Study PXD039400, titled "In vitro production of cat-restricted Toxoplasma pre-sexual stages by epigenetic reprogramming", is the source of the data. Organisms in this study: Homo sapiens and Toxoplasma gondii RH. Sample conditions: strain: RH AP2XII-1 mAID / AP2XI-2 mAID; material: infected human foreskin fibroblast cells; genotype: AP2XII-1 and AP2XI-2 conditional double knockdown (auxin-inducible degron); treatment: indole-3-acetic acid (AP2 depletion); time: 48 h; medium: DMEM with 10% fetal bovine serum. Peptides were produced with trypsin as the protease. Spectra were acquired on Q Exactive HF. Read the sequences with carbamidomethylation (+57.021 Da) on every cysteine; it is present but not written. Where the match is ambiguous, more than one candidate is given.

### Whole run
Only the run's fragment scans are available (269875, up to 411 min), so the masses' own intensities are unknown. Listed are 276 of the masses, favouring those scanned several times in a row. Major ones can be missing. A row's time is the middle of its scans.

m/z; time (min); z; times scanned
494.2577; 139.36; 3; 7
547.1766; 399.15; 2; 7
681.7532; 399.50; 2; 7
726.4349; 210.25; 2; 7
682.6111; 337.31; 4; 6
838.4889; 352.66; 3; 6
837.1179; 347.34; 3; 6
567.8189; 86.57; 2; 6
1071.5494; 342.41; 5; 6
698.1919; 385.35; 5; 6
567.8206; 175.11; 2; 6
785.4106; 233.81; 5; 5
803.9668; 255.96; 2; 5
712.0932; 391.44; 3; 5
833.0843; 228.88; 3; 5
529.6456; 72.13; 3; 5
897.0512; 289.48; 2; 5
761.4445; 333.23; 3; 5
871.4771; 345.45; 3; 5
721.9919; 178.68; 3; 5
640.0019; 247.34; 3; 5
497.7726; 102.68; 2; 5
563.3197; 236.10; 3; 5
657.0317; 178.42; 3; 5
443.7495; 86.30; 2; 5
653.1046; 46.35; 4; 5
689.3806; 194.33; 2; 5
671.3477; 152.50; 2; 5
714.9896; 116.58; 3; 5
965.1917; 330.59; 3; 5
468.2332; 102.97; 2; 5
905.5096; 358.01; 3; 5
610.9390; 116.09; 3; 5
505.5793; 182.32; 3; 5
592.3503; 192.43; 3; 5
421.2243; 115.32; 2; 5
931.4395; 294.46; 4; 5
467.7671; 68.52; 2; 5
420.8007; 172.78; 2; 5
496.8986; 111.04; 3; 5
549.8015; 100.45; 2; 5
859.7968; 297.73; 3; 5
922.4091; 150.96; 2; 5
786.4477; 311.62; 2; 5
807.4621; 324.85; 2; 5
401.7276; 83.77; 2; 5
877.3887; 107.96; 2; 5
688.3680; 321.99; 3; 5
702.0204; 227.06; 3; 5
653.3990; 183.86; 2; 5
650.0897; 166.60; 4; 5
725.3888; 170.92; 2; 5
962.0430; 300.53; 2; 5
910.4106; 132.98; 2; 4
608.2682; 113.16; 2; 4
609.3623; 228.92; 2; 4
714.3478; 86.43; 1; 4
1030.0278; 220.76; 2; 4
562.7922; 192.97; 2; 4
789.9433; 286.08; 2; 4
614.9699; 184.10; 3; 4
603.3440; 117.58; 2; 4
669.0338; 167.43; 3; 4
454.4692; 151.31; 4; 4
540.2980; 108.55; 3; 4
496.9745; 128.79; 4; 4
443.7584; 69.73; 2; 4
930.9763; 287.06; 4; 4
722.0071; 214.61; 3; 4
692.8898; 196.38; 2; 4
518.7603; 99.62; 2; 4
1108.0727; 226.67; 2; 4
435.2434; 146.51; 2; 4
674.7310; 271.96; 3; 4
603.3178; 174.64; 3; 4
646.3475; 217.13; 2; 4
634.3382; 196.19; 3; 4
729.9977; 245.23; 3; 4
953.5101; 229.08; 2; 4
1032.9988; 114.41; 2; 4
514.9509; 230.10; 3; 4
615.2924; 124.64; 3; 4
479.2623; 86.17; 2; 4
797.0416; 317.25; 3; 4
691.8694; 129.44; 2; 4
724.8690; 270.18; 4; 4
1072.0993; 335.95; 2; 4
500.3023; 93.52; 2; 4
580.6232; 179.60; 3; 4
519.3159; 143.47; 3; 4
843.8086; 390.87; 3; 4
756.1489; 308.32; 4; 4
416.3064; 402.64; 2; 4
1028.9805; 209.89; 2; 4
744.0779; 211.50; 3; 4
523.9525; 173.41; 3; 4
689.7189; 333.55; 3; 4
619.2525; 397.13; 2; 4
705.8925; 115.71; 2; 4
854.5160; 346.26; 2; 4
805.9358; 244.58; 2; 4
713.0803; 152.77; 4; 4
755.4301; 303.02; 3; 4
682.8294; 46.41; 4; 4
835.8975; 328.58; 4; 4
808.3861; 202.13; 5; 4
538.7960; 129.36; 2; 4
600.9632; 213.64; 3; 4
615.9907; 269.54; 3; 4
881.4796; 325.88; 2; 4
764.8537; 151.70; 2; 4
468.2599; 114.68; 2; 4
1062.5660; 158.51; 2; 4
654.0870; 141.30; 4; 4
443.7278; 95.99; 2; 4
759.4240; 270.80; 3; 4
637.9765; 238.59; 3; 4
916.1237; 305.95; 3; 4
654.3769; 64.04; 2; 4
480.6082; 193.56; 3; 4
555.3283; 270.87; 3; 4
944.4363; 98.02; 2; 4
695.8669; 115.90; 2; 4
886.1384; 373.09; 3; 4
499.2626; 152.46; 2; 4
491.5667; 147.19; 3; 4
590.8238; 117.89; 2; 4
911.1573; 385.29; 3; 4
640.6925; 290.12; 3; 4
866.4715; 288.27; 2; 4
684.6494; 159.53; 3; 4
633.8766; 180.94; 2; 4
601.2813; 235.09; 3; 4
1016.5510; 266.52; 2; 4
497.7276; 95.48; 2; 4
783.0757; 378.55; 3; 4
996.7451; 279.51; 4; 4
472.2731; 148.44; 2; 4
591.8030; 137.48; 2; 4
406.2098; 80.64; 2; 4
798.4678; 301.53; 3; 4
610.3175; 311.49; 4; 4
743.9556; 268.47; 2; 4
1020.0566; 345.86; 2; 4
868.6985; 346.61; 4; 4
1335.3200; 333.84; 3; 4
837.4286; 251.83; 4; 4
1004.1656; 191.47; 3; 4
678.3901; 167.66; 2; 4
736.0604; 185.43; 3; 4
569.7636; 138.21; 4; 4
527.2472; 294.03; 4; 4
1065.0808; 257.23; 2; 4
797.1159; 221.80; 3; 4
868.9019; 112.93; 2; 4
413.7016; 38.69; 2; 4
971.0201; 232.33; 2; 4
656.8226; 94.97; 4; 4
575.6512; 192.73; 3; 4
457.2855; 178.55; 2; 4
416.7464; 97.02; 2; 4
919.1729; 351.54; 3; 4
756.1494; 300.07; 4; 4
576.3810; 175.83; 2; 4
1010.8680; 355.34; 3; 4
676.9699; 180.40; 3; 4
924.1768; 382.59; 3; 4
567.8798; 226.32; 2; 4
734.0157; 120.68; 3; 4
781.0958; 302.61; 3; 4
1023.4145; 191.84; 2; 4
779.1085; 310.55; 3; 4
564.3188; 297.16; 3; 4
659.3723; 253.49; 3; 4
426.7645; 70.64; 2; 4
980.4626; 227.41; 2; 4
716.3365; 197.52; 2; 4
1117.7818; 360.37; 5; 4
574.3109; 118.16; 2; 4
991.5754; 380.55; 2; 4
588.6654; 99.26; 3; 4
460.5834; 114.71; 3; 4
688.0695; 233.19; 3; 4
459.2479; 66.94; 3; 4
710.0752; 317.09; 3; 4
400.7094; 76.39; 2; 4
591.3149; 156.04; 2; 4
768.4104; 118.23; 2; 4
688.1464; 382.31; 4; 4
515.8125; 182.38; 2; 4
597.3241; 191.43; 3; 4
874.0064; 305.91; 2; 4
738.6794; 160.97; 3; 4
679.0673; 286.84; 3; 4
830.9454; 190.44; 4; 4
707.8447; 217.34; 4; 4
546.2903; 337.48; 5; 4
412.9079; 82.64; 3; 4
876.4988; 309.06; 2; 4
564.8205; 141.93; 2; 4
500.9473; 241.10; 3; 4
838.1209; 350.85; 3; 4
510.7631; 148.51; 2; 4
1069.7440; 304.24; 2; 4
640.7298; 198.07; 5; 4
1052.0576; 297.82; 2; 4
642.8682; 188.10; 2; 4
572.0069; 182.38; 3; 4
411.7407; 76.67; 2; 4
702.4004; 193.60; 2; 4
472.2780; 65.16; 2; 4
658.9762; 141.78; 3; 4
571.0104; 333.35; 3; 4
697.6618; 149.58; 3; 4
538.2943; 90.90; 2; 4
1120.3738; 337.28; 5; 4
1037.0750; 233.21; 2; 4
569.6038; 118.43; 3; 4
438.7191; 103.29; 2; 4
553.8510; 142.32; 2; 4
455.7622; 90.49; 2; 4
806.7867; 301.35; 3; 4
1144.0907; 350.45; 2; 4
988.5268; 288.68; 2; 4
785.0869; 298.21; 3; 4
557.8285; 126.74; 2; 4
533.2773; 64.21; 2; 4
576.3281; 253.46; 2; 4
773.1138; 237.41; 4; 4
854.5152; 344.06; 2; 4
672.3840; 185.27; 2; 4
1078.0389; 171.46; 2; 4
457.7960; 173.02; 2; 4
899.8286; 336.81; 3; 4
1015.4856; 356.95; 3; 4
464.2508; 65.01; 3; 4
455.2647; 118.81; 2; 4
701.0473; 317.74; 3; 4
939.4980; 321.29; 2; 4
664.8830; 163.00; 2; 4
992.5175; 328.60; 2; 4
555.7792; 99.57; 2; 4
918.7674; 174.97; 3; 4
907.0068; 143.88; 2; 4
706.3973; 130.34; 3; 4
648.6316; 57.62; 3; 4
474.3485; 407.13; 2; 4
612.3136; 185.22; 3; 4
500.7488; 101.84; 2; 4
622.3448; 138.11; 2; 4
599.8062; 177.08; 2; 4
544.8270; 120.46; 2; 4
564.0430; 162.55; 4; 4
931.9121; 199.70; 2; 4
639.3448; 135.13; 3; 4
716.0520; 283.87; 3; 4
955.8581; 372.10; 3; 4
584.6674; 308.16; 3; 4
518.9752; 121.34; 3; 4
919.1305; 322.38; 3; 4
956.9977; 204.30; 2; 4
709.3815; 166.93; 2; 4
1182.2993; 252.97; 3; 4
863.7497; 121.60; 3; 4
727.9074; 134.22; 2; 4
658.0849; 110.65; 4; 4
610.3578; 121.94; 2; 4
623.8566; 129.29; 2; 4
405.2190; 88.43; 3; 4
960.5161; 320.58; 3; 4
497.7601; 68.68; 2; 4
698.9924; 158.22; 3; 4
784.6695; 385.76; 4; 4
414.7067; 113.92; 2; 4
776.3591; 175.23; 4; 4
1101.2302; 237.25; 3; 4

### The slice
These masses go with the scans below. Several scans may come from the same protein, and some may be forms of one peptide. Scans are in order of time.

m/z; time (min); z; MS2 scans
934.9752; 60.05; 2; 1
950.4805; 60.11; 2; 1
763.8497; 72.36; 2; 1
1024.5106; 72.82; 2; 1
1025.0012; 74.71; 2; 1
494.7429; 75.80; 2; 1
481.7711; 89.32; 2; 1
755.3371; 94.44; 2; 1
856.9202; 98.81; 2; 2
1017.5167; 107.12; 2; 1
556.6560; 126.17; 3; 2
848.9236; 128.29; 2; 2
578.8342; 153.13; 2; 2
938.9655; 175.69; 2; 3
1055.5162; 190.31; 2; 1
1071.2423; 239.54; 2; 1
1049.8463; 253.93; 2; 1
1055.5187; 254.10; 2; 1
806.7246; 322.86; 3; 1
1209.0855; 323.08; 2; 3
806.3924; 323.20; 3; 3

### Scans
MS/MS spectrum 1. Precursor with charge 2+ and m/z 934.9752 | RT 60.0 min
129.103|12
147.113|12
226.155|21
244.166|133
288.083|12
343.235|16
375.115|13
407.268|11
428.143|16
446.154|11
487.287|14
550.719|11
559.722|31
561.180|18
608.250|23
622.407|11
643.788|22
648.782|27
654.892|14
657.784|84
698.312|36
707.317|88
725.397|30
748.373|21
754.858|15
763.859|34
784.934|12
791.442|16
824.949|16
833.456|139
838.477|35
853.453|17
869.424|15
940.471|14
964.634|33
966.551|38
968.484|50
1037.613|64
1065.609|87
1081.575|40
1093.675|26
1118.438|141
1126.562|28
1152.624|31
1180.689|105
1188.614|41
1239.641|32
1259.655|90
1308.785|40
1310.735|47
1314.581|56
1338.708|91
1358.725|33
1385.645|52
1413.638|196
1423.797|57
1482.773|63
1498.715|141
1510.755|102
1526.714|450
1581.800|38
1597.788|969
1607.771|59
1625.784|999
Fragment matches: 1625.784 -> b(16), 1597.788 -> a(16), 1526.714 -> b(15), 1413.638 -> b(14), 1118.438 -> b(11), 1498.715 -> a(15), 244.166 -> y(2), 707.317 -> b(14)++, 657.784 -> b(13)++, 1607.771 -> b(16)-H2O, 1423.797 -> y(13), 698.312 -> b(14)-H2O++, 763.859 -> b(15)++, 964.634 -> y(9), 559.722 -> b(11)++, 648.782 -> b(13)-H2O++, 1093.675 -> y(10), 608.250 -> b(12)++, 226.155 -> y(2)-H2O, 561.180 -> b(6), 343.235 -> y(3), 791.442 -> y(15)++, 428.143 -> b(5)-H2O, 754.858 -> b(15)-H2O++, 654.892 -> y(12)++, 375.115 -> b(4), 147.113 -> y(1), 288.083 -> b(3), 129.103 -> y(1)-H2O, 446.154 -> b(5), 550.719 -> b(11)-H2O++
Proposed peptide: DGDSADQSEGRPVVLVPK (firm)
Source protein: a variant or close relative of cAMP-dependent protein kinase (TGRH88_021190, Q1JSD9, Toxoplasma gondii)

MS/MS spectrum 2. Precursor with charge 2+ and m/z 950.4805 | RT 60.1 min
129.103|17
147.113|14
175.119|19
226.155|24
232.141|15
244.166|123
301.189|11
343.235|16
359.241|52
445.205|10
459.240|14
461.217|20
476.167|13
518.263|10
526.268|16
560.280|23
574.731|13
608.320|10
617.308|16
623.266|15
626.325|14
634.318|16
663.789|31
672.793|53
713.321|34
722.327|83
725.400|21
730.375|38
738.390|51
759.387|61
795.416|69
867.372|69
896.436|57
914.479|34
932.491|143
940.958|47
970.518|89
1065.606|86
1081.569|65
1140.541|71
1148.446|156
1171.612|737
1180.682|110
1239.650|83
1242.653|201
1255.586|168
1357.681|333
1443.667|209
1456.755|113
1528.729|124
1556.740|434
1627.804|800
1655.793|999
Fragment matches: 1655.793 -> b(16), 1627.804 -> a(16), 1556.740 -> b(15), 1148.446 -> b(11), 1528.729 -> a(15), 244.166 -> y(2), 1180.682 -> y(11), 722.327 -> b(14)++, 672.793 -> b(13)++, 940.958 -> p-H2O++, 713.321 -> b(14)-H2O++, 663.789 -> b(13)-H2O++, 226.155 -> y(2)-H2O, 129.103 -> y(1)-H2O, 343.235 -> y(3), 147.113 -> y(1), 476.167 -> b(5), 574.731 -> b(11)++
Proposed peptide: DSDSADQSEGRPVVLVPK as its M+1 isotope (good)
Source protein: a variant or close relative of cAMP-dependent protein kinase (TGRH88_021190, Q1JSD9, Toxoplasma gondii)

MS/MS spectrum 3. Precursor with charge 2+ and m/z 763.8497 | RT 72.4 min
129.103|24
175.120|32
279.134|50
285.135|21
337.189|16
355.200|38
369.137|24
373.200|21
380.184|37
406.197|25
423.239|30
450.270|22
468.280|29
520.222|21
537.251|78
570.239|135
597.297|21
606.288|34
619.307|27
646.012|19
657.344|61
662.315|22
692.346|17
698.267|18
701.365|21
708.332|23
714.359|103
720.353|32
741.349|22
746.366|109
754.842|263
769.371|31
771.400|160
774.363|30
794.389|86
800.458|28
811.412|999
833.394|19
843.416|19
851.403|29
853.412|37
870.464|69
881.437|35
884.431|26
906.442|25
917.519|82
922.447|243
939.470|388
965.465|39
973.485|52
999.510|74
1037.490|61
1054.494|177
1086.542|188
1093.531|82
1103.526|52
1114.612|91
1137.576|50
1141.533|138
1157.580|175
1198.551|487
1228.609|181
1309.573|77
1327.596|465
Fragment matches: 811.412 -> y(7), 1198.551 -> y(11), 1327.596 -> y(12), 939.470 -> y(8), 754.842 -> p-H2O++, 922.447 -> y(8)-NH3, 1054.494 -> y(9), 1141.533 -> y(10), 714.359 -> y(6), 794.389 -> y(7)-NH3, 657.344 -> y(5), 175.120 -> y(1), 423.239 -> y(3)
Proposed peptide: QAEGSDQPGSFFTR (firm)
Source protein: TBC domain containing protein (BN1205_067610, B9PMQ2, Toxoplasma gondii)

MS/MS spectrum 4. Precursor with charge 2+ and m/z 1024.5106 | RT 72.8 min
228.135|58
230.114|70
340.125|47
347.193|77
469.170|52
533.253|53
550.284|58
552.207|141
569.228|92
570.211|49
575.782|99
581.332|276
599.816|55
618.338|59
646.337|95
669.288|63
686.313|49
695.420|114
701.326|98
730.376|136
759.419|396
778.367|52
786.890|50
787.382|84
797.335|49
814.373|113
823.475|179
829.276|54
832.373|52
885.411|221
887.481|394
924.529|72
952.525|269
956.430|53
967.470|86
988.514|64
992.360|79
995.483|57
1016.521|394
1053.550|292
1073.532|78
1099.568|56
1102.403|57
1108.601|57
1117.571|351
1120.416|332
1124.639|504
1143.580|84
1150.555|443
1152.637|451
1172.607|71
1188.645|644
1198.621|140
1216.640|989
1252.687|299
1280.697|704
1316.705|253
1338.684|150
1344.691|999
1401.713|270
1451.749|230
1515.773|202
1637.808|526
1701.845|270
Fragment matches: 1344.691 -> b(11), 1216.640 -> b(10), 1280.697 -> b(11)-CH4SO, 1188.645 -> a(10), 1152.637 -> b(10)-CH4SO, 759.419 -> b(6), 1016.521 -> b(8), 887.481 -> b(7), 1117.571 -> b(9), 1701.845 -> b(15), 1401.713 -> b(12), 952.525 -> b(8)-CH4SO, 1316.705 -> a(11), 1515.773 -> b(13), 823.475 -> b(7)-CH4SO, 1198.621 -> b(10)-H2O, 695.420 -> b(6)-CH4SO, 814.373 -> y(8)-H2O, 646.337 -> b(5), 347.193 -> y(3), 618.338 -> a(5), 228.135 -> y(2)-H2O, 550.284 -> b(9)-H2O++, 1099.568 -> b(9)-H2O, 599.816 -> b(10)-H2O++, 533.253 -> b(4), 832.373 -> y(8), 786.890 -> b(14)++, 686.313 -> y(7)-H2O
Proposed peptide: RTM[Oxidation]QLLQETVQGNGETQV (firm)
Source protein: a variant or close relative of cAMP-dependent protein kinase (TGRH88_021190, Q1JSD9, Toxoplasma gondii)

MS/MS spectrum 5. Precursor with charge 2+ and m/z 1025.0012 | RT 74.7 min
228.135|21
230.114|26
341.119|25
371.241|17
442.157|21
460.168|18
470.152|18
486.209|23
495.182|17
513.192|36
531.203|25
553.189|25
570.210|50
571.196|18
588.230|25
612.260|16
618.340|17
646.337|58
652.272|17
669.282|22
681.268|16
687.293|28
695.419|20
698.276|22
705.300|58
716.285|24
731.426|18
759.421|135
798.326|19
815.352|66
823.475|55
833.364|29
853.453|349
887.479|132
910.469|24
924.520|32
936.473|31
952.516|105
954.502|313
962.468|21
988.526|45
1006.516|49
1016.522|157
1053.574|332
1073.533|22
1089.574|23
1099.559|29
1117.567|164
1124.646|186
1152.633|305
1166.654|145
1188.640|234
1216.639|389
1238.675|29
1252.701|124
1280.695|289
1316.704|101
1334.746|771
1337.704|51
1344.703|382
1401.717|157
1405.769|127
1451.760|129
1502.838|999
Relative to scan 4, the neutral mass is about 0.98 Da heavier. Recurring here: scan 4's b(5), b(6), b(7), b(8), b(9), b(10), b(11) and b(12). Moved by the same mass: that scan's y(8) to 833.364.
Fragment matches: 1216.639 -> b(10), 1344.703 -> b(11), 1053.574 -> b(9)-CH4SO, 1152.633 -> b(10)-CH4SO, 1280.695 -> b(11)-CH4SO, 1188.640 -> a(10), 1117.567 -> b(9), 1016.522 -> b(8), 1401.717 -> b(12), 759.421 -> b(6), 887.479 -> b(7), 1316.704 -> a(11), 815.352 -> y(8)-H2O, 705.300 -> y(7), 646.337 -> b(5), 823.475 -> b(7)-CH4SO, 988.526 -> a(8), 833.364 -> y(8), 1099.559 -> b(9)-H2O, 687.293 -> y(7)-H2O, 1089.574 -> a(9), 228.135 -> y(2)-H2O, 695.419 -> b(6)-CH4SO, 731.426 -> a(6), 618.340 -> a(5)
Proposed peptide: RTM[Oxidation]QLLQETVQGN[Deamidated]GETQV (good)
Source protein: a variant or close relative of cAMP-dependent protein kinase (TGRH88_021190, Q1JSD9, Toxoplasma gondii)

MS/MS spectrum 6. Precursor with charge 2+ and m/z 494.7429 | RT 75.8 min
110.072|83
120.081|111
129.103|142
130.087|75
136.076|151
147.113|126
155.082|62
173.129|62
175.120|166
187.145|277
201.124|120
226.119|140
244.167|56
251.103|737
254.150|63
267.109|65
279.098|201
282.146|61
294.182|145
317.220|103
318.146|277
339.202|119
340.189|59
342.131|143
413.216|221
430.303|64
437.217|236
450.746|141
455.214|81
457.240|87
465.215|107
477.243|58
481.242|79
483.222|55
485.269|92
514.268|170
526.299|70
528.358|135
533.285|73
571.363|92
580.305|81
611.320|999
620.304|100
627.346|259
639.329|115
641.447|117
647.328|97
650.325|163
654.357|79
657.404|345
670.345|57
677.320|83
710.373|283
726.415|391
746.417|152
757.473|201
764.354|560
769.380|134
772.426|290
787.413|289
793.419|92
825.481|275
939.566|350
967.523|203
Fragment matches: 611.320 -> y(5), 251.103 -> a(2), 318.146 -> internal-PGY, 279.098 -> b(2), 514.268 -> y(4), 136.076 -> imm(Y), 294.182 -> y(2), 129.103 -> y(1)-H2O, 147.113 -> y(1), 120.081 -> imm(F), 465.215 -> internal-PGYF, 457.240 -> y(3), 130.087 -> y(1)-NH3, 254.150 -> internal-VPG
Proposed peptide: DYVPGYFK (firm)
Source protein: TBC domain containing protein (BN1205_067610, B9PMQ2, Toxoplasma gondii)

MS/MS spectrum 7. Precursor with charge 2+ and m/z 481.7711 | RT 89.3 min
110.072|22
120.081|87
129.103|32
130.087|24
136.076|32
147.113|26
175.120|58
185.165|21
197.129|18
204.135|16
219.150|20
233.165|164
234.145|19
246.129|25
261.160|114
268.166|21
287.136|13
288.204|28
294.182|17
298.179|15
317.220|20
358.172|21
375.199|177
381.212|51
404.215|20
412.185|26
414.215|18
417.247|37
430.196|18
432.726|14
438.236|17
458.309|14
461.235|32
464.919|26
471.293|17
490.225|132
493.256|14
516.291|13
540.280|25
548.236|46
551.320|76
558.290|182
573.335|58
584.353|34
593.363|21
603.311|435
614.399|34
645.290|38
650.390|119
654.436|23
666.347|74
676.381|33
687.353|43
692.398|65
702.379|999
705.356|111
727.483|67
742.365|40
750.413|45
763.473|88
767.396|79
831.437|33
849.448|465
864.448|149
Fragment matches: 702.379 -> y(6), 849.448 -> y(7), 603.311 -> y(5), 375.199 -> y(3), 233.165 -> a(2), 490.225 -> y(4), 261.160 -> b(2), 120.081 -> imm(F), 175.120 -> y(1), 831.437 -> y(7)-H2O, 358.172 -> y(3)-NH3, 287.136 -> y(2)-NH3
Proposed peptide: IFVLDAER (firm)
Source protein: TBC domain containing protein (BN1205_067610, B9PMQ2, Toxoplasma gondii)

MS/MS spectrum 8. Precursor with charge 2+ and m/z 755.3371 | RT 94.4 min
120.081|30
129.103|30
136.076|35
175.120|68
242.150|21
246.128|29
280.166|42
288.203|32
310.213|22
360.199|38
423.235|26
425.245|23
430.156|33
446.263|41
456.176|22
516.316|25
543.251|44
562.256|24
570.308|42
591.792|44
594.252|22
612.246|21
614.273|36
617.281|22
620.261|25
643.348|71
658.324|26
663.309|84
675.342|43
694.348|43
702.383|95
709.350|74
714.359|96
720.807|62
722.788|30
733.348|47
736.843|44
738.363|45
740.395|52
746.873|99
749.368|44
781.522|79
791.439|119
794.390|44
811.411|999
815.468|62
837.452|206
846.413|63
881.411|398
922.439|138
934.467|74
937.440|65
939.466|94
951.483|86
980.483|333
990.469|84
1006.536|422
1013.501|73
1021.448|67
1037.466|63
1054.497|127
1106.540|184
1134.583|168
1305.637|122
Against scan 3, the neutral mass is about 17.03 Da lighter. The peaks in common include scan 3's y(1), y(3), y(6), y(7), y(8) and y(9).
Fragment matches: 811.411 -> y(7), 922.439 -> y(8)-NH3, 1054.497 -> y(9), 714.359 -> y(6), 939.466 -> y(8), 175.120 -> y(1), 1037.466 -> y(9)-NH3, 794.390 -> y(7)-NH3, 570.308 -> y(4), 120.081 -> imm(F), 423.235 -> y(3), 562.256 -> y(10)-H2O++, 456.176 -> b(5)
Proposed peptide: [Gln->pyro-Glu]-QAEGSDQPGSFFTR (firm)
Source protein: TBC domain containing protein (BN1205_067610, B9PMQ2, Toxoplasma gondii)

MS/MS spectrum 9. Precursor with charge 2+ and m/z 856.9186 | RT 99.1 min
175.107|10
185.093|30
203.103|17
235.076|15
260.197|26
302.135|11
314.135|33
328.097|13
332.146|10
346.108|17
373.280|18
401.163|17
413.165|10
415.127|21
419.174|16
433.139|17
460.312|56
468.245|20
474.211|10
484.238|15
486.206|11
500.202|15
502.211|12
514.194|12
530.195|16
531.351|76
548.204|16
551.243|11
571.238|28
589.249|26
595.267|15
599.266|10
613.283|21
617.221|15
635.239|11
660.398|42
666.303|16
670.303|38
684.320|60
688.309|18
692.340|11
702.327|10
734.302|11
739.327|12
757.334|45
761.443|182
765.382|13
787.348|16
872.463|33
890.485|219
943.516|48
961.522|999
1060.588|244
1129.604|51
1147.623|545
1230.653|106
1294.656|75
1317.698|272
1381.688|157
Fragment matches: 961.522 -> y(9), 1147.623 -> y(11), 1317.698 -> y(13)-CH4SO, 1060.588 -> y(10), 890.485 -> y(8), 761.443 -> y(7), 1381.688 -> y(13), 1230.653 -> y(12)-CH4SO, 531.351 -> y(5), 1294.656 -> y(12), 460.312 -> y(4), 1129.604 -> y(11)-H2O, 943.516 -> y(9)-H2O, 660.398 -> y(6), 314.135 -> b(3)-H2O, 185.093 -> b(2)-H2O, 260.197 -> y(2), 589.249 -> b(6)-CH4SO, 373.280 -> y(3), 401.163 -> b(4)-H2O, 203.103 -> b(2), 419.174 -> b(4), 548.204 -> b(5)-H2O, 235.076 -> internal-SM[Oxidation], 502.211 -> b(5)-CH4SO, 302.135 -> internal-AET, 635.239 -> b(6)-H2O, 734.302 -> b(7)-H2O, 332.146 -> b(3), 175.107 -> a(2)
Proposed peptide: TTESM[Oxidation]SVAETEASILK (firm)
Source protein: a variant or close relative of cAMP-dependent protein kinase (TGRH88_021190, Q1JSD9, Toxoplasma gondii)

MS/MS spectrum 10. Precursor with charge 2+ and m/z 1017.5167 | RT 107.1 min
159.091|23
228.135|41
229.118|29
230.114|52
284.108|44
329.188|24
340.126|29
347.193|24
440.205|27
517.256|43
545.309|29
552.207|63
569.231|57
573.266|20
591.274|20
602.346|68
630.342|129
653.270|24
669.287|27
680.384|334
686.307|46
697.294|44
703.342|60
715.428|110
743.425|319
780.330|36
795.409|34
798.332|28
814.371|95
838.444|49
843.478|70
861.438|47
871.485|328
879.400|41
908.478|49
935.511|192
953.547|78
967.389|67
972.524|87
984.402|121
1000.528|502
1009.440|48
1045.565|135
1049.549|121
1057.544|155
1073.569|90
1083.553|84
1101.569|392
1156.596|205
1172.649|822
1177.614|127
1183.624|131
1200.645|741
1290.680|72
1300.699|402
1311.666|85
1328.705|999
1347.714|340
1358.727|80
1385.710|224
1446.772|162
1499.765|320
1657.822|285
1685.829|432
Fragment matches: 1328.705 -> b(11), 1172.649 -> a(10), 1200.645 -> b(10), 1000.528 -> b(8), 1685.829 -> b(15), 1300.699 -> a(11), 1101.569 -> b(9), 871.485 -> b(7), 1499.765 -> b(13), 743.425 -> b(6), 1385.710 -> b(12), 1183.624 -> b(10)-NH3, 630.342 -> b(5), 715.428 -> a(6), 814.371 -> y(8)-H2O, 1311.666 -> b(11)-NH3, 1083.553 -> b(9)-H2O, 602.346 -> a(5), 230.114 -> internal-TQ, 686.307 -> y(7)-H2O, 517.256 -> b(4), 228.135 -> y(2)-H2O, 229.118 -> y(2)-NH3, 347.193 -> y(3)
Proposed peptide: RTMQLLQETVQGNGETQV as its M+2 isotope (firm)
Source protein: a variant or close relative of cAMP-dependent protein kinase (TGRH88_021190, Q1JSD9, Toxoplasma gondii)

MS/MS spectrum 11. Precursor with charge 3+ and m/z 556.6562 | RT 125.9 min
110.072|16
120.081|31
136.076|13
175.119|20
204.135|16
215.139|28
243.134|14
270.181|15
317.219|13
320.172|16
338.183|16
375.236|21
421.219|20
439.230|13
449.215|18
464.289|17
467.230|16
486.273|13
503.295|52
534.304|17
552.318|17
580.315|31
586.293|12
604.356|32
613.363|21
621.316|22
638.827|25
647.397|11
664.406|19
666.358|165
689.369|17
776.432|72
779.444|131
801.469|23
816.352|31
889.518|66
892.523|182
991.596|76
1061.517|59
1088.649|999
Fragment matches: 1088.649 -> y(9), 892.523 -> y(7), 666.358 -> y(5), 779.444 -> y(6), 991.596 -> y(8), 776.432 -> b(7), 889.518 -> b(8), 503.295 -> y(4), 604.356 -> y(10)-H2O++, 580.315 -> b(5), 215.139 -> a(2), 375.236 -> y(3), 613.363 -> y(10)++, 175.119 -> y(1), 421.219 -> internal-SHPV, 552.318 -> a(5), 320.172 -> internal-ISH-H2O, 110.072 -> imm(H), 467.230 -> internal-EISH, 338.183 -> internal-ISH, 243.134 -> b(2), 486.273 -> y(4)-NH3, 136.076 -> imm(Y)
Proposed peptide: LEISHPVILYQTVR (firm)
Source protein: a variant or close relative of cAMP-dependent protein kinase (TGRH88_021190, Q1JSD9, Toxoplasma gondii)

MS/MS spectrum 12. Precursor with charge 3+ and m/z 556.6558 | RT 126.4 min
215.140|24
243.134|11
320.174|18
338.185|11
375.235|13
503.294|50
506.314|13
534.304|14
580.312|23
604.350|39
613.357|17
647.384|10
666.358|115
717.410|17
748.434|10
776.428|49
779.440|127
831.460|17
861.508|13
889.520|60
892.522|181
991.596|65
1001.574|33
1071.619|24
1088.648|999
The same precursor as scan 11. Shared peaks include that scan's y(3), y(4), y(5), y(6), y(7), y(8), y(9) and y(10)++.
Fragment matches: 1088.648 -> y(9), 892.522 -> y(7), 779.440 -> y(6), 666.358 -> y(5), 991.596 -> y(8), 889.520 -> b(8), 503.294 -> y(4), 776.428 -> b(7), 604.350 -> y(10)-H2O++, 1071.619 -> y(9)-NH3, 215.140 -> a(2), 580.312 -> b(5), 320.174 -> internal-ISH-H2O, 613.357 -> y(10)++, 375.235 -> y(3), 243.134 -> b(2), 338.185 -> internal-ISH, 748.434 -> a(7)
Proposed peptide: LEISHPVILYQTVR (firm)
Source protein: a variant or close relative of cAMP-dependent protein kinase (TGRH88_021190, Q1JSD9, Toxoplasma gondii)

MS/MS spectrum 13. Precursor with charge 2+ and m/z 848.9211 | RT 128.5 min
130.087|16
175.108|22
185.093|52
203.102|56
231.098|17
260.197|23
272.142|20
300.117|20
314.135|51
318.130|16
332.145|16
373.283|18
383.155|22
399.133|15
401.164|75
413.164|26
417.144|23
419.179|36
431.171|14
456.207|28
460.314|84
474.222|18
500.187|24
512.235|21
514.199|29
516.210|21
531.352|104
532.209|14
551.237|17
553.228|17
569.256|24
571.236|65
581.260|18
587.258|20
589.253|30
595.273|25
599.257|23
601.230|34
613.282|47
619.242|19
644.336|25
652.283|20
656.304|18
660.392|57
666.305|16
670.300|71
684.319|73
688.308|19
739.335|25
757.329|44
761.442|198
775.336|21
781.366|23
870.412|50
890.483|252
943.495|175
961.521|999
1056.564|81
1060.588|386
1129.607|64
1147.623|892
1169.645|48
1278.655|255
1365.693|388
Compared with scan 9, this peptide measures about 15.99 Da lighter. The peaks in common include that scan's y(4), y(5), y(6), y(7), y(8), y(9), y(10) and y(11). Shifted by that mass: that scan's y(12) to 1278.655, y(13) to 1365.693.
Fragment matches: 961.521 -> y(9), 1147.623 -> y(11), 1365.693 -> y(13), 1060.588 -> y(10), 1278.655 -> y(12), 890.483 -> y(8), 761.442 -> y(7), 531.352 -> y(5), 460.314 -> y(4), 401.164 -> b(4)-H2O, 1129.607 -> y(11)-H2O, 660.392 -> y(6), 203.102 -> b(2), 185.093 -> b(2)-H2O, 314.135 -> b(3)-H2O, 419.179 -> b(4), 260.197 -> y(2), 175.108 -> a(2), 300.117 -> internal-TES-H2O, 619.242 -> b(6)-H2O, 373.283 -> y(3), 231.098 -> internal-TE, 332.145 -> b(3), 318.130 -> internal-TES, 130.087 -> y(1)-NH3, 532.209 -> b(5)-H2O
Proposed peptide: TTESMSVAETEASILK (firm)
Source protein: a variant or close relative of cAMP-dependent protein kinase (TGRH88_021190, Q1JSD9, Toxoplasma gondii)

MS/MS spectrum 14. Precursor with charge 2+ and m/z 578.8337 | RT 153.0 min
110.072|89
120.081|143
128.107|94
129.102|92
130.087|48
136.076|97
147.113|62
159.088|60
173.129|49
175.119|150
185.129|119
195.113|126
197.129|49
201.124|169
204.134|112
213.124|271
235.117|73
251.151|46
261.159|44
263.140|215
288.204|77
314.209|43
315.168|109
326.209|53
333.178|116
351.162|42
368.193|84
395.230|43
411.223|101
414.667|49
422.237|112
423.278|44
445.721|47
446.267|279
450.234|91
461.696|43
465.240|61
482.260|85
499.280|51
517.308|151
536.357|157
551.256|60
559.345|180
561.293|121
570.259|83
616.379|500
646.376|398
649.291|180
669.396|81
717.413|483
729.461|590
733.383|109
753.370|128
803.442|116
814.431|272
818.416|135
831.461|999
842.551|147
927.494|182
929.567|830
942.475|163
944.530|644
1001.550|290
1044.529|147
Fragment matches: 446.267 -> y(4), 559.345 -> y(5), 201.124 -> a(2), 129.102 -> y(1)-H2O, 669.396 -> y(6)-H2O, 147.113 -> y(1), 130.087 -> y(1)-NH3
Proposed peptide: LDQLQLEGLK (tentative)
Source protein: Calcium-independent phospholipase A2-gamma (PNPLA8, Q9NP80, Homo sapiens), if the peptide is right
Probable co-eluting peptide: EVSLLVASIAR (2+, m/z 579.35): 175.119 -> y(1), 517.308 -> y(5), 616.379 -> y(6), 729.461 -> y(7), 842.551 -> y(8)

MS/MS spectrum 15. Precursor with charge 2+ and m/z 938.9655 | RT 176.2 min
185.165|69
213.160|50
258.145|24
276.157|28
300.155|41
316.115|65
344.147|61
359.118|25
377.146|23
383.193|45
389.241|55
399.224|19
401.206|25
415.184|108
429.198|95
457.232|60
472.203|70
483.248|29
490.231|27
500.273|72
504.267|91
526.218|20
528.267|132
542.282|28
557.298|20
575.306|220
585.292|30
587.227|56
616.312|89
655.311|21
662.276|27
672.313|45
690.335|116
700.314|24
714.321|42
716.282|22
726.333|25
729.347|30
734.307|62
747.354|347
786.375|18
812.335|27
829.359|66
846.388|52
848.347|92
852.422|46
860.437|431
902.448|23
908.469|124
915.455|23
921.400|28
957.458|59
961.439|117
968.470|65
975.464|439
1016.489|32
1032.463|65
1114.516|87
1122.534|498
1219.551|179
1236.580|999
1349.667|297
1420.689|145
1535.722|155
Fragment matches: 1236.580 -> y(11), 1122.534 -> y(10), 975.464 -> y(9), 860.437 -> y(8), 747.354 -> y(7), 1349.667 -> y(12), 575.306 -> y(5), 1219.551 -> y(11)-NH3, 1535.722 -> y(14), 1420.689 -> y(13), 528.267 -> b(5), 690.335 -> y(6), 415.184 -> internal-VEDA, 429.198 -> internal-EDAI, 504.267 -> y(4), 500.273 -> a(5), 185.165 -> a(2), 316.115 -> internal-EDA, 344.147 -> internal-VED, 457.232 -> b(4), 957.458 -> y(9)-H2O, 389.241 -> y(3), 213.160 -> b(2), 672.313 -> y(6)-H2O, 300.155 -> internal-DAI, 729.347 -> y(7)-H2O, 276.157 -> y(2), 490.231 -> internal-INFD, 359.118 -> internal-GDAD, 258.145 -> y(2)-H2O, 377.146 -> internal-NFD, 557.298 -> y(5)-H2O
Proposed peptide: IVEDAINFDLGDADIEK (firm)
Source protein: TBC domain containing protein (BN1205_067610, B9PMQ2, Toxoplasma gondii)

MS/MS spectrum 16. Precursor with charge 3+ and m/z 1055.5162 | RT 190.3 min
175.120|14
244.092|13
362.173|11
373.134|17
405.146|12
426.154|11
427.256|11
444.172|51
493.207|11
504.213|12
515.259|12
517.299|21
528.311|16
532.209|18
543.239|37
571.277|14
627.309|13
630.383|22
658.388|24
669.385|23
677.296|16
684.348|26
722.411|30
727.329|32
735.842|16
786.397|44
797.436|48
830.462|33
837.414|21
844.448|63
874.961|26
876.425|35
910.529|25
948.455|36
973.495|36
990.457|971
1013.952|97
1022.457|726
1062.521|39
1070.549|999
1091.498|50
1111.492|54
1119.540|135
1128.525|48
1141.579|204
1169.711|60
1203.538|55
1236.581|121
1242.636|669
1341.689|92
Fragment matches: 1070.549 -> y(10), 1242.636 -> y(12), 1141.579 -> y(11), 1341.689 -> y(13), 844.448 -> y(8), 1111.492 -> b(11)-NH3, 444.172 -> b(4), 1128.525 -> b(11), 786.397 -> y(15)-H2O++, 543.239 -> b(5), 973.495 -> y(9), 658.388 -> y(6), 373.134 -> b(3), 175.120 -> y(1), 244.092 -> b(2), 426.154 -> b(4)-H2O
Proposed peptide: NEEAVGQSELASLASSM[Oxidation]TVTAPEGEALEVAR as its M+2 isotope (good)
Source protein: a variant or close relative of cAMP-dependent protein kinase (TGRH88_021190, Q1JSD9, Toxoplasma gondii)

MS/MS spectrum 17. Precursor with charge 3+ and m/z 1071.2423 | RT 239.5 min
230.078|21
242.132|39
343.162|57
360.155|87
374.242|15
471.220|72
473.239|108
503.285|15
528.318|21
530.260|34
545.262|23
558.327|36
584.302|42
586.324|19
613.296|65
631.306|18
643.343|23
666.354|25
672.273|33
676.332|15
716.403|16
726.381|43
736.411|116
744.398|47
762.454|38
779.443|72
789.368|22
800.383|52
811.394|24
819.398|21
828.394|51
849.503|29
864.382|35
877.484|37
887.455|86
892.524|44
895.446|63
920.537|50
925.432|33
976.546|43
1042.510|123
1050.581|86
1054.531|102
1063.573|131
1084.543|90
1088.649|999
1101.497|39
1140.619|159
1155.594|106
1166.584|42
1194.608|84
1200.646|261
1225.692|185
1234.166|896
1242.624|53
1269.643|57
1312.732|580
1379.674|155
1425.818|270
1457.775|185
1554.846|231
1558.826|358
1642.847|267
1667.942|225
Fragment matches: 1088.649 -> y(9), 1234.166 -> y(22)++, 1312.732 -> y(11), 1425.818 -> y(12), 1554.846 -> y(13), 1667.942 -> y(14), 1225.692 -> y(10), 473.239 -> b(4), 360.155 -> internal-PFD, 779.443 -> y(6), 744.398 -> b(7), 892.524 -> y(7), 726.381 -> b(7)-H2O, 558.327 -> a(5), 530.260 -> internal-PFDLG, 666.354 -> y(5), 643.343 -> b(6), 586.324 -> b(5), 631.306 -> internal-PFDLGT, 503.285 -> y(4)
Proposed peptide: LPFDLGTPGVDSSEKLEISHPVILYQTVR as its M+1 isotope (firm)
Source protein: a variant or close relative of cAMP-dependent protein kinase (TGRH88_021190, Q1JSD9, Toxoplasma gondii)

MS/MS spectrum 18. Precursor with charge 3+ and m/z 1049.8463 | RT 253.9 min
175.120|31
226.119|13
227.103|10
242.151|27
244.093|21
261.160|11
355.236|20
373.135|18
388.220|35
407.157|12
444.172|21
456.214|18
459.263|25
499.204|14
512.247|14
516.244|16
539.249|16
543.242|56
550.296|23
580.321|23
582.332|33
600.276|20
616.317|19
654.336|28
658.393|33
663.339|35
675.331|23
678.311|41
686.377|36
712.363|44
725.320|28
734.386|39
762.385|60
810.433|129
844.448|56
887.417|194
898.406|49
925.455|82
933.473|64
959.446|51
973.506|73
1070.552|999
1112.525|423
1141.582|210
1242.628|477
Fragment matches: 1070.552 -> y(10), 1242.628 -> y(12), 1141.582 -> y(11), 973.506 -> y(9), 844.448 -> y(8), 543.242 -> b(5), 658.393 -> y(6), 175.120 -> y(1), 244.093 -> b(2), 444.172 -> b(4), 373.135 -> b(3), 407.157 -> internal-SSMT, 227.103 -> internal-PE
Proposed peptide: NEEAVGQSELASLASSMTVTAPEGEALEVAR as its M+1 isotope (good)
Source protein: a variant or close relative of cAMP-dependent protein kinase (TGRH88_021190, Q1JSD9, Toxoplasma gondii)

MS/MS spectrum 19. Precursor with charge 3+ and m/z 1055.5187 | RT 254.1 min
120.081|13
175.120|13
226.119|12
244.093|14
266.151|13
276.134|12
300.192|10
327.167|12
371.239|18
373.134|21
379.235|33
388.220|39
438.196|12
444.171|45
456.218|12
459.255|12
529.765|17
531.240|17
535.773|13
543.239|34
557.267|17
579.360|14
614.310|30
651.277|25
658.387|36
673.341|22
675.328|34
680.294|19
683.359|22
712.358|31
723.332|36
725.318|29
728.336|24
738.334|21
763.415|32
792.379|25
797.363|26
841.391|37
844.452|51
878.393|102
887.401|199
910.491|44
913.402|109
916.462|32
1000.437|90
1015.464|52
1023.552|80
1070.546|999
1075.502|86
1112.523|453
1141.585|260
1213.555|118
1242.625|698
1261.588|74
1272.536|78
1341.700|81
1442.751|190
Fragment matches: 1070.546 -> y(10), 1242.625 -> y(12), 1141.585 -> y(11), 1442.751 -> y(14), 1341.700 -> y(13), 844.452 -> y(8), 444.171 -> b(4), 658.387 -> y(6), 543.239 -> b(5), 373.134 -> b(3), 244.093 -> b(2), 535.773 -> y(10)++, 175.120 -> y(1)
Proposed peptide: NEEAVGQSELASLASSM[Oxidation]TVTAPEGEALEVAR as its M+2 isotope (good)
Source protein: a variant or close relative of cAMP-dependent protein kinase (TGRH88_021190, Q1JSD9, Toxoplasma gondii)

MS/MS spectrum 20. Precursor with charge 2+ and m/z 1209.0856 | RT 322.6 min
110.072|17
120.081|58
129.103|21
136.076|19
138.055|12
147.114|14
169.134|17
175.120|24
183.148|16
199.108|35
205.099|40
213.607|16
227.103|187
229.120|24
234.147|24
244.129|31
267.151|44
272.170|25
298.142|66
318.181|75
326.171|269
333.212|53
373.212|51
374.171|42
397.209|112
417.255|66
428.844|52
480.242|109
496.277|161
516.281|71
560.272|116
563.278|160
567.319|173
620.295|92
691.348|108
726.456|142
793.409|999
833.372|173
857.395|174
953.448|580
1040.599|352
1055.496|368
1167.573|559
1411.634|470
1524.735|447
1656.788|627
Fragment matches: 793.409 -> y(7), 953.448 -> y(8), 1167.573 -> y(10), 1411.634 -> y(12), 1524.735 -> y(13), 326.171 -> internal-PEV, 227.103 -> internal-PE, 567.319 -> y(5), 496.277 -> y(4), 560.272 -> internal-PEAYV, 397.209 -> internal-PEVA, 691.348 -> b(6), 298.142 -> internal-PEA, 120.081 -> imm(F), 333.212 -> y(3), 373.212 -> internal-VATT, 267.151 -> a(2), 374.171 -> internal-FPE, 199.108 -> internal-PE-CO, 234.147 -> y(2), 229.120 -> internal-EV, 129.103 -> y(1)-H2O, 136.076 -> imm(Y), 147.114 -> y(1)
Proposed peptide: FFPEVATTIEDLTCPEAYVSK (firm)
Source protein: TBC domain containing protein (BN1205_067610, B9PMQ2, Toxoplasma gondii)

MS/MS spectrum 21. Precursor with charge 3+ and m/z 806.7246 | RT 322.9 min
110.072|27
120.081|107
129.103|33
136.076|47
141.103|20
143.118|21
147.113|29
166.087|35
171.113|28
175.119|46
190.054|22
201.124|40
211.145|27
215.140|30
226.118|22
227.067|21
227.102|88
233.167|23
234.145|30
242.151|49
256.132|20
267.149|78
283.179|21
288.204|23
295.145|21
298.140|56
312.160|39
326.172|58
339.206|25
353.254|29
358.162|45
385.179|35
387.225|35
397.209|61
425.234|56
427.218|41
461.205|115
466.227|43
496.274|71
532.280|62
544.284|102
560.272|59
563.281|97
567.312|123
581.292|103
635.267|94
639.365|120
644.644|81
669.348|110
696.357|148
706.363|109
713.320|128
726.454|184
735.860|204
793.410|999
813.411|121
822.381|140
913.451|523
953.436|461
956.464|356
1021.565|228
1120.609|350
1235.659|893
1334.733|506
Fragment matches: 793.410 -> y(7), 953.436 -> y(8), 696.357 -> y(6), 567.312 -> y(5), 461.205 -> internal-PEAY, 120.081 -> imm(F), 267.149 -> a(2), 496.274 -> y(4), 397.209 -> y(7)++, 560.272 -> internal-PEAYV, 326.172 -> internal-PEV, 298.140 -> internal-PEA, 136.076 -> imm(Y), 358.162 -> internal-IED, 387.225 -> internal-ATTI, 129.103 -> y(1)-H2O, 234.145 -> y(2), 147.113 -> y(1), 295.145 -> b(2)
Proposed peptide: FFPEVATTIEDLTCPEAYVSK as its M+1 isotope (good)
Source protein: TBC domain containing protein (BN1205_067610, B9PMQ2, Toxoplasma gondii)

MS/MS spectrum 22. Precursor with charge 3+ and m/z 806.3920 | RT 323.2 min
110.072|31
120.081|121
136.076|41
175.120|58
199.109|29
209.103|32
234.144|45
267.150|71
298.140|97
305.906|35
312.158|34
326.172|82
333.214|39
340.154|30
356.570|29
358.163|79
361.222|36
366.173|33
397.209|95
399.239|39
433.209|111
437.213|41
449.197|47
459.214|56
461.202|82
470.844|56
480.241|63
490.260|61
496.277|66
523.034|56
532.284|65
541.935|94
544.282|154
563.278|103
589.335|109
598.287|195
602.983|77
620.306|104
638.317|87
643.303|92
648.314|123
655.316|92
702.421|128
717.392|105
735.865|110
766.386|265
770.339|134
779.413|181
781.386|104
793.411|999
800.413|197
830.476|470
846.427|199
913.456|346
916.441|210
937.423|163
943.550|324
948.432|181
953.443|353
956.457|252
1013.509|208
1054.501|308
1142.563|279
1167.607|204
The same neutral mass as scan 20, at another charge. Recurring here: that scan's y(2), y(3), y(4), y(7) and y(8).
Fragment matches: 793.411 -> y(7), 953.443 -> y(8), 120.081 -> imm(F), 620.306 -> b(5), 298.140 -> internal-PEA, 397.209 -> y(7)++, 326.172 -> internal-PEV, 461.202 -> internal-PEAY, 358.163 -> internal-IED, 267.150 -> a(2), 496.277 -> y(4), 234.144 -> y(2), 136.076 -> imm(Y), 333.214 -> y(3)
Proposed peptide: FFPEVATTIEDLTCPEAYVSK (good)
Source protein: TBC domain containing protein (BN1205_067610, B9PMQ2, Toxoplasma gondii)

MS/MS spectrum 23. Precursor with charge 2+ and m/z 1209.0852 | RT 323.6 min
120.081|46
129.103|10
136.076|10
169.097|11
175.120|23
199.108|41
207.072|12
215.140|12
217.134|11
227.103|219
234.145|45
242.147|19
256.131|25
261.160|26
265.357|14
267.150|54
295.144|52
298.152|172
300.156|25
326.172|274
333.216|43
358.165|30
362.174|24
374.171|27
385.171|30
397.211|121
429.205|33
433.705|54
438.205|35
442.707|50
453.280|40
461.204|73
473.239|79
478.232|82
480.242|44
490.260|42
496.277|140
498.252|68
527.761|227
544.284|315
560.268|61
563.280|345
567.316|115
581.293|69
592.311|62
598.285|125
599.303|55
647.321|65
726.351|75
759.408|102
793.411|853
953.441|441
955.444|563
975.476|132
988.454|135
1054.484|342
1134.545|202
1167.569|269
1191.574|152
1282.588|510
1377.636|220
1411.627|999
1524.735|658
Same precursor as scan 20. Shared peaks include that scan's y(3), y(4), y(5), y(7), y(8), y(10), y(12) and y(13).
Fragment matches: 1411.627 -> y(12), 793.411 -> y(7), 1524.735 -> y(13), 1282.588 -> y(11), 953.441 -> y(8), 1054.484 -> y(9), 326.172 -> internal-PEV, 1167.569 -> y(10), 227.103 -> internal-PE, 496.277 -> y(4), 397.211 -> internal-PEVA, 567.316 -> y(5), 473.239 -> internal-FPEV, 461.204 -> internal-PEAY, 560.268 -> internal-PEAYV, 599.303 -> internal-PEVATT, 267.150 -> a(2), 295.144 -> b(2), 120.081 -> imm(F), 234.145 -> y(2), 333.216 -> y(3), 199.108 -> internal-PE-CO, 374.171 -> internal-FPE, 300.156 -> internal-EVA, 215.140 -> internal-TI, 136.076 -> imm(Y), 129.103 -> y(1)-H2O
Proposed peptide: FFPEVATTIEDLTCPEAYVSK (firm)
Source protein: TBC domain containing protein (BN1205_067610, B9PMQ2, Toxoplasma gondii)

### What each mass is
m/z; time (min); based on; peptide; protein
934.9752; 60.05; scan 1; DGDSADQSEGRPVVLVPK; a variant or close relative of cAMP-dependent protein kinase (Q1JSD9)
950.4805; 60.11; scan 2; DSDSADQSEGRPVVLVPK as its M+1 isotope; a variant or close relative of cAMP-dependent protein kinase (Q1JSD9)
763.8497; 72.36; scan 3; QAEGSDQPGSFFTR; TBC domain containing protein (B9PMQ2)
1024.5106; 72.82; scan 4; RTM[Oxidation]QLLQETVQGNGETQV; a variant or close relative of cAMP-dependent protein kinase (Q1JSD9)
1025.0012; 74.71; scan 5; RTM[Oxidation]QLLQETVQGN[Deamidated]GETQV; a variant or close relative of cAMP-dependent protein kinase (Q1JSD9)
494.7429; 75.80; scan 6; DYVPGYFK; TBC domain containing protein (B9PMQ2)
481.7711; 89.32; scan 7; IFVLDAER; TBC domain containing protein (B9PMQ2)
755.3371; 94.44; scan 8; [Gln->pyro-Glu]-QAEGSDQPGSFFTR; TBC domain containing protein (B9PMQ2)
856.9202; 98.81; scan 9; TTESM[Oxidation]SVAETEASILK; a variant or close relative of cAMP-dependent protein kinase (Q1JSD9)
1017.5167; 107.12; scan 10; RTMQLLQETVQGNGETQV as its M+2 isotope; a variant or close relative of cAMP-dependent protein kinase (Q1JSD9)
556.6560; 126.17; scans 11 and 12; LEISHPVILYQTVR; a variant or close relative of cAMP-dependent protein kinase (Q1JSD9)
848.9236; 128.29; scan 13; TTESMSVAETEASILK; a variant or close relative of cAMP-dependent protein kinase (Q1JSD9)
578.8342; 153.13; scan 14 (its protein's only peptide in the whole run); LDQLQLEGLK (uncertain); PNPLA8, if the peptide is right (rests on one peptide)
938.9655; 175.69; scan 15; IVEDAINFDLGDADIEK; TBC domain containing protein (B9PMQ2)
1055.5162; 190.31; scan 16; NEEAVGQSELASLASSM[Oxidation]TVTAPEGEALEVAR as its M+2 isotope; a variant or close relative of cAMP-dependent protein kinase (Q1JSD9)
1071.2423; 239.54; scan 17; LPFDLGTPGVDSSEKLEISHPVILYQTVR as its M+1 isotope; a variant or close relative of cAMP-dependent protein kinase (Q1JSD9)
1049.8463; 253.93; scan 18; NEEAVGQSELASLASSMTVTAPEGEALEVAR as its M+1 isotope; a variant or close relative of cAMP-dependent protein kinase (Q1JSD9)
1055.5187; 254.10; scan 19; NEEAVGQSELASLASSM[Oxidation]TVTAPEGEALEVAR as its M+2 isotope; a variant or close relative of cAMP-dependent protein kinase (Q1JSD9)
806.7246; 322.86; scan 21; FFPEVATTIEDLTCPEAYVSK as its M+1 isotope; TBC domain containing protein (B9PMQ2)
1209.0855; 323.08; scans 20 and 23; FFPEVATTIEDLTCPEAYVSK; TBC domain containing protein (B9PMQ2)
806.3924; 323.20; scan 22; FFPEVATTIEDLTCPEAYVSK; TBC domain containing protein (B9PMQ2)

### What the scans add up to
- Scans 1, 2, 4, 5, 9, 10, 11, 12, 13, 16, 17, 18 and 19: 7 peptides of cAMP-dependent protein kinase (TGRH88_021190, Q1JSD9, Toxoplasma gondii) or of its close relatives.
- Scans 3, 6, 7, 8, 15, 20, 21, 22 and 23: 5 peptides of TBC domain containing protein (BN1205_067610, B9PMQ2, Toxoplasma gondii). These scans cover residues 67-74, 129-136, 156-176 and 246-276 of its 315 residues.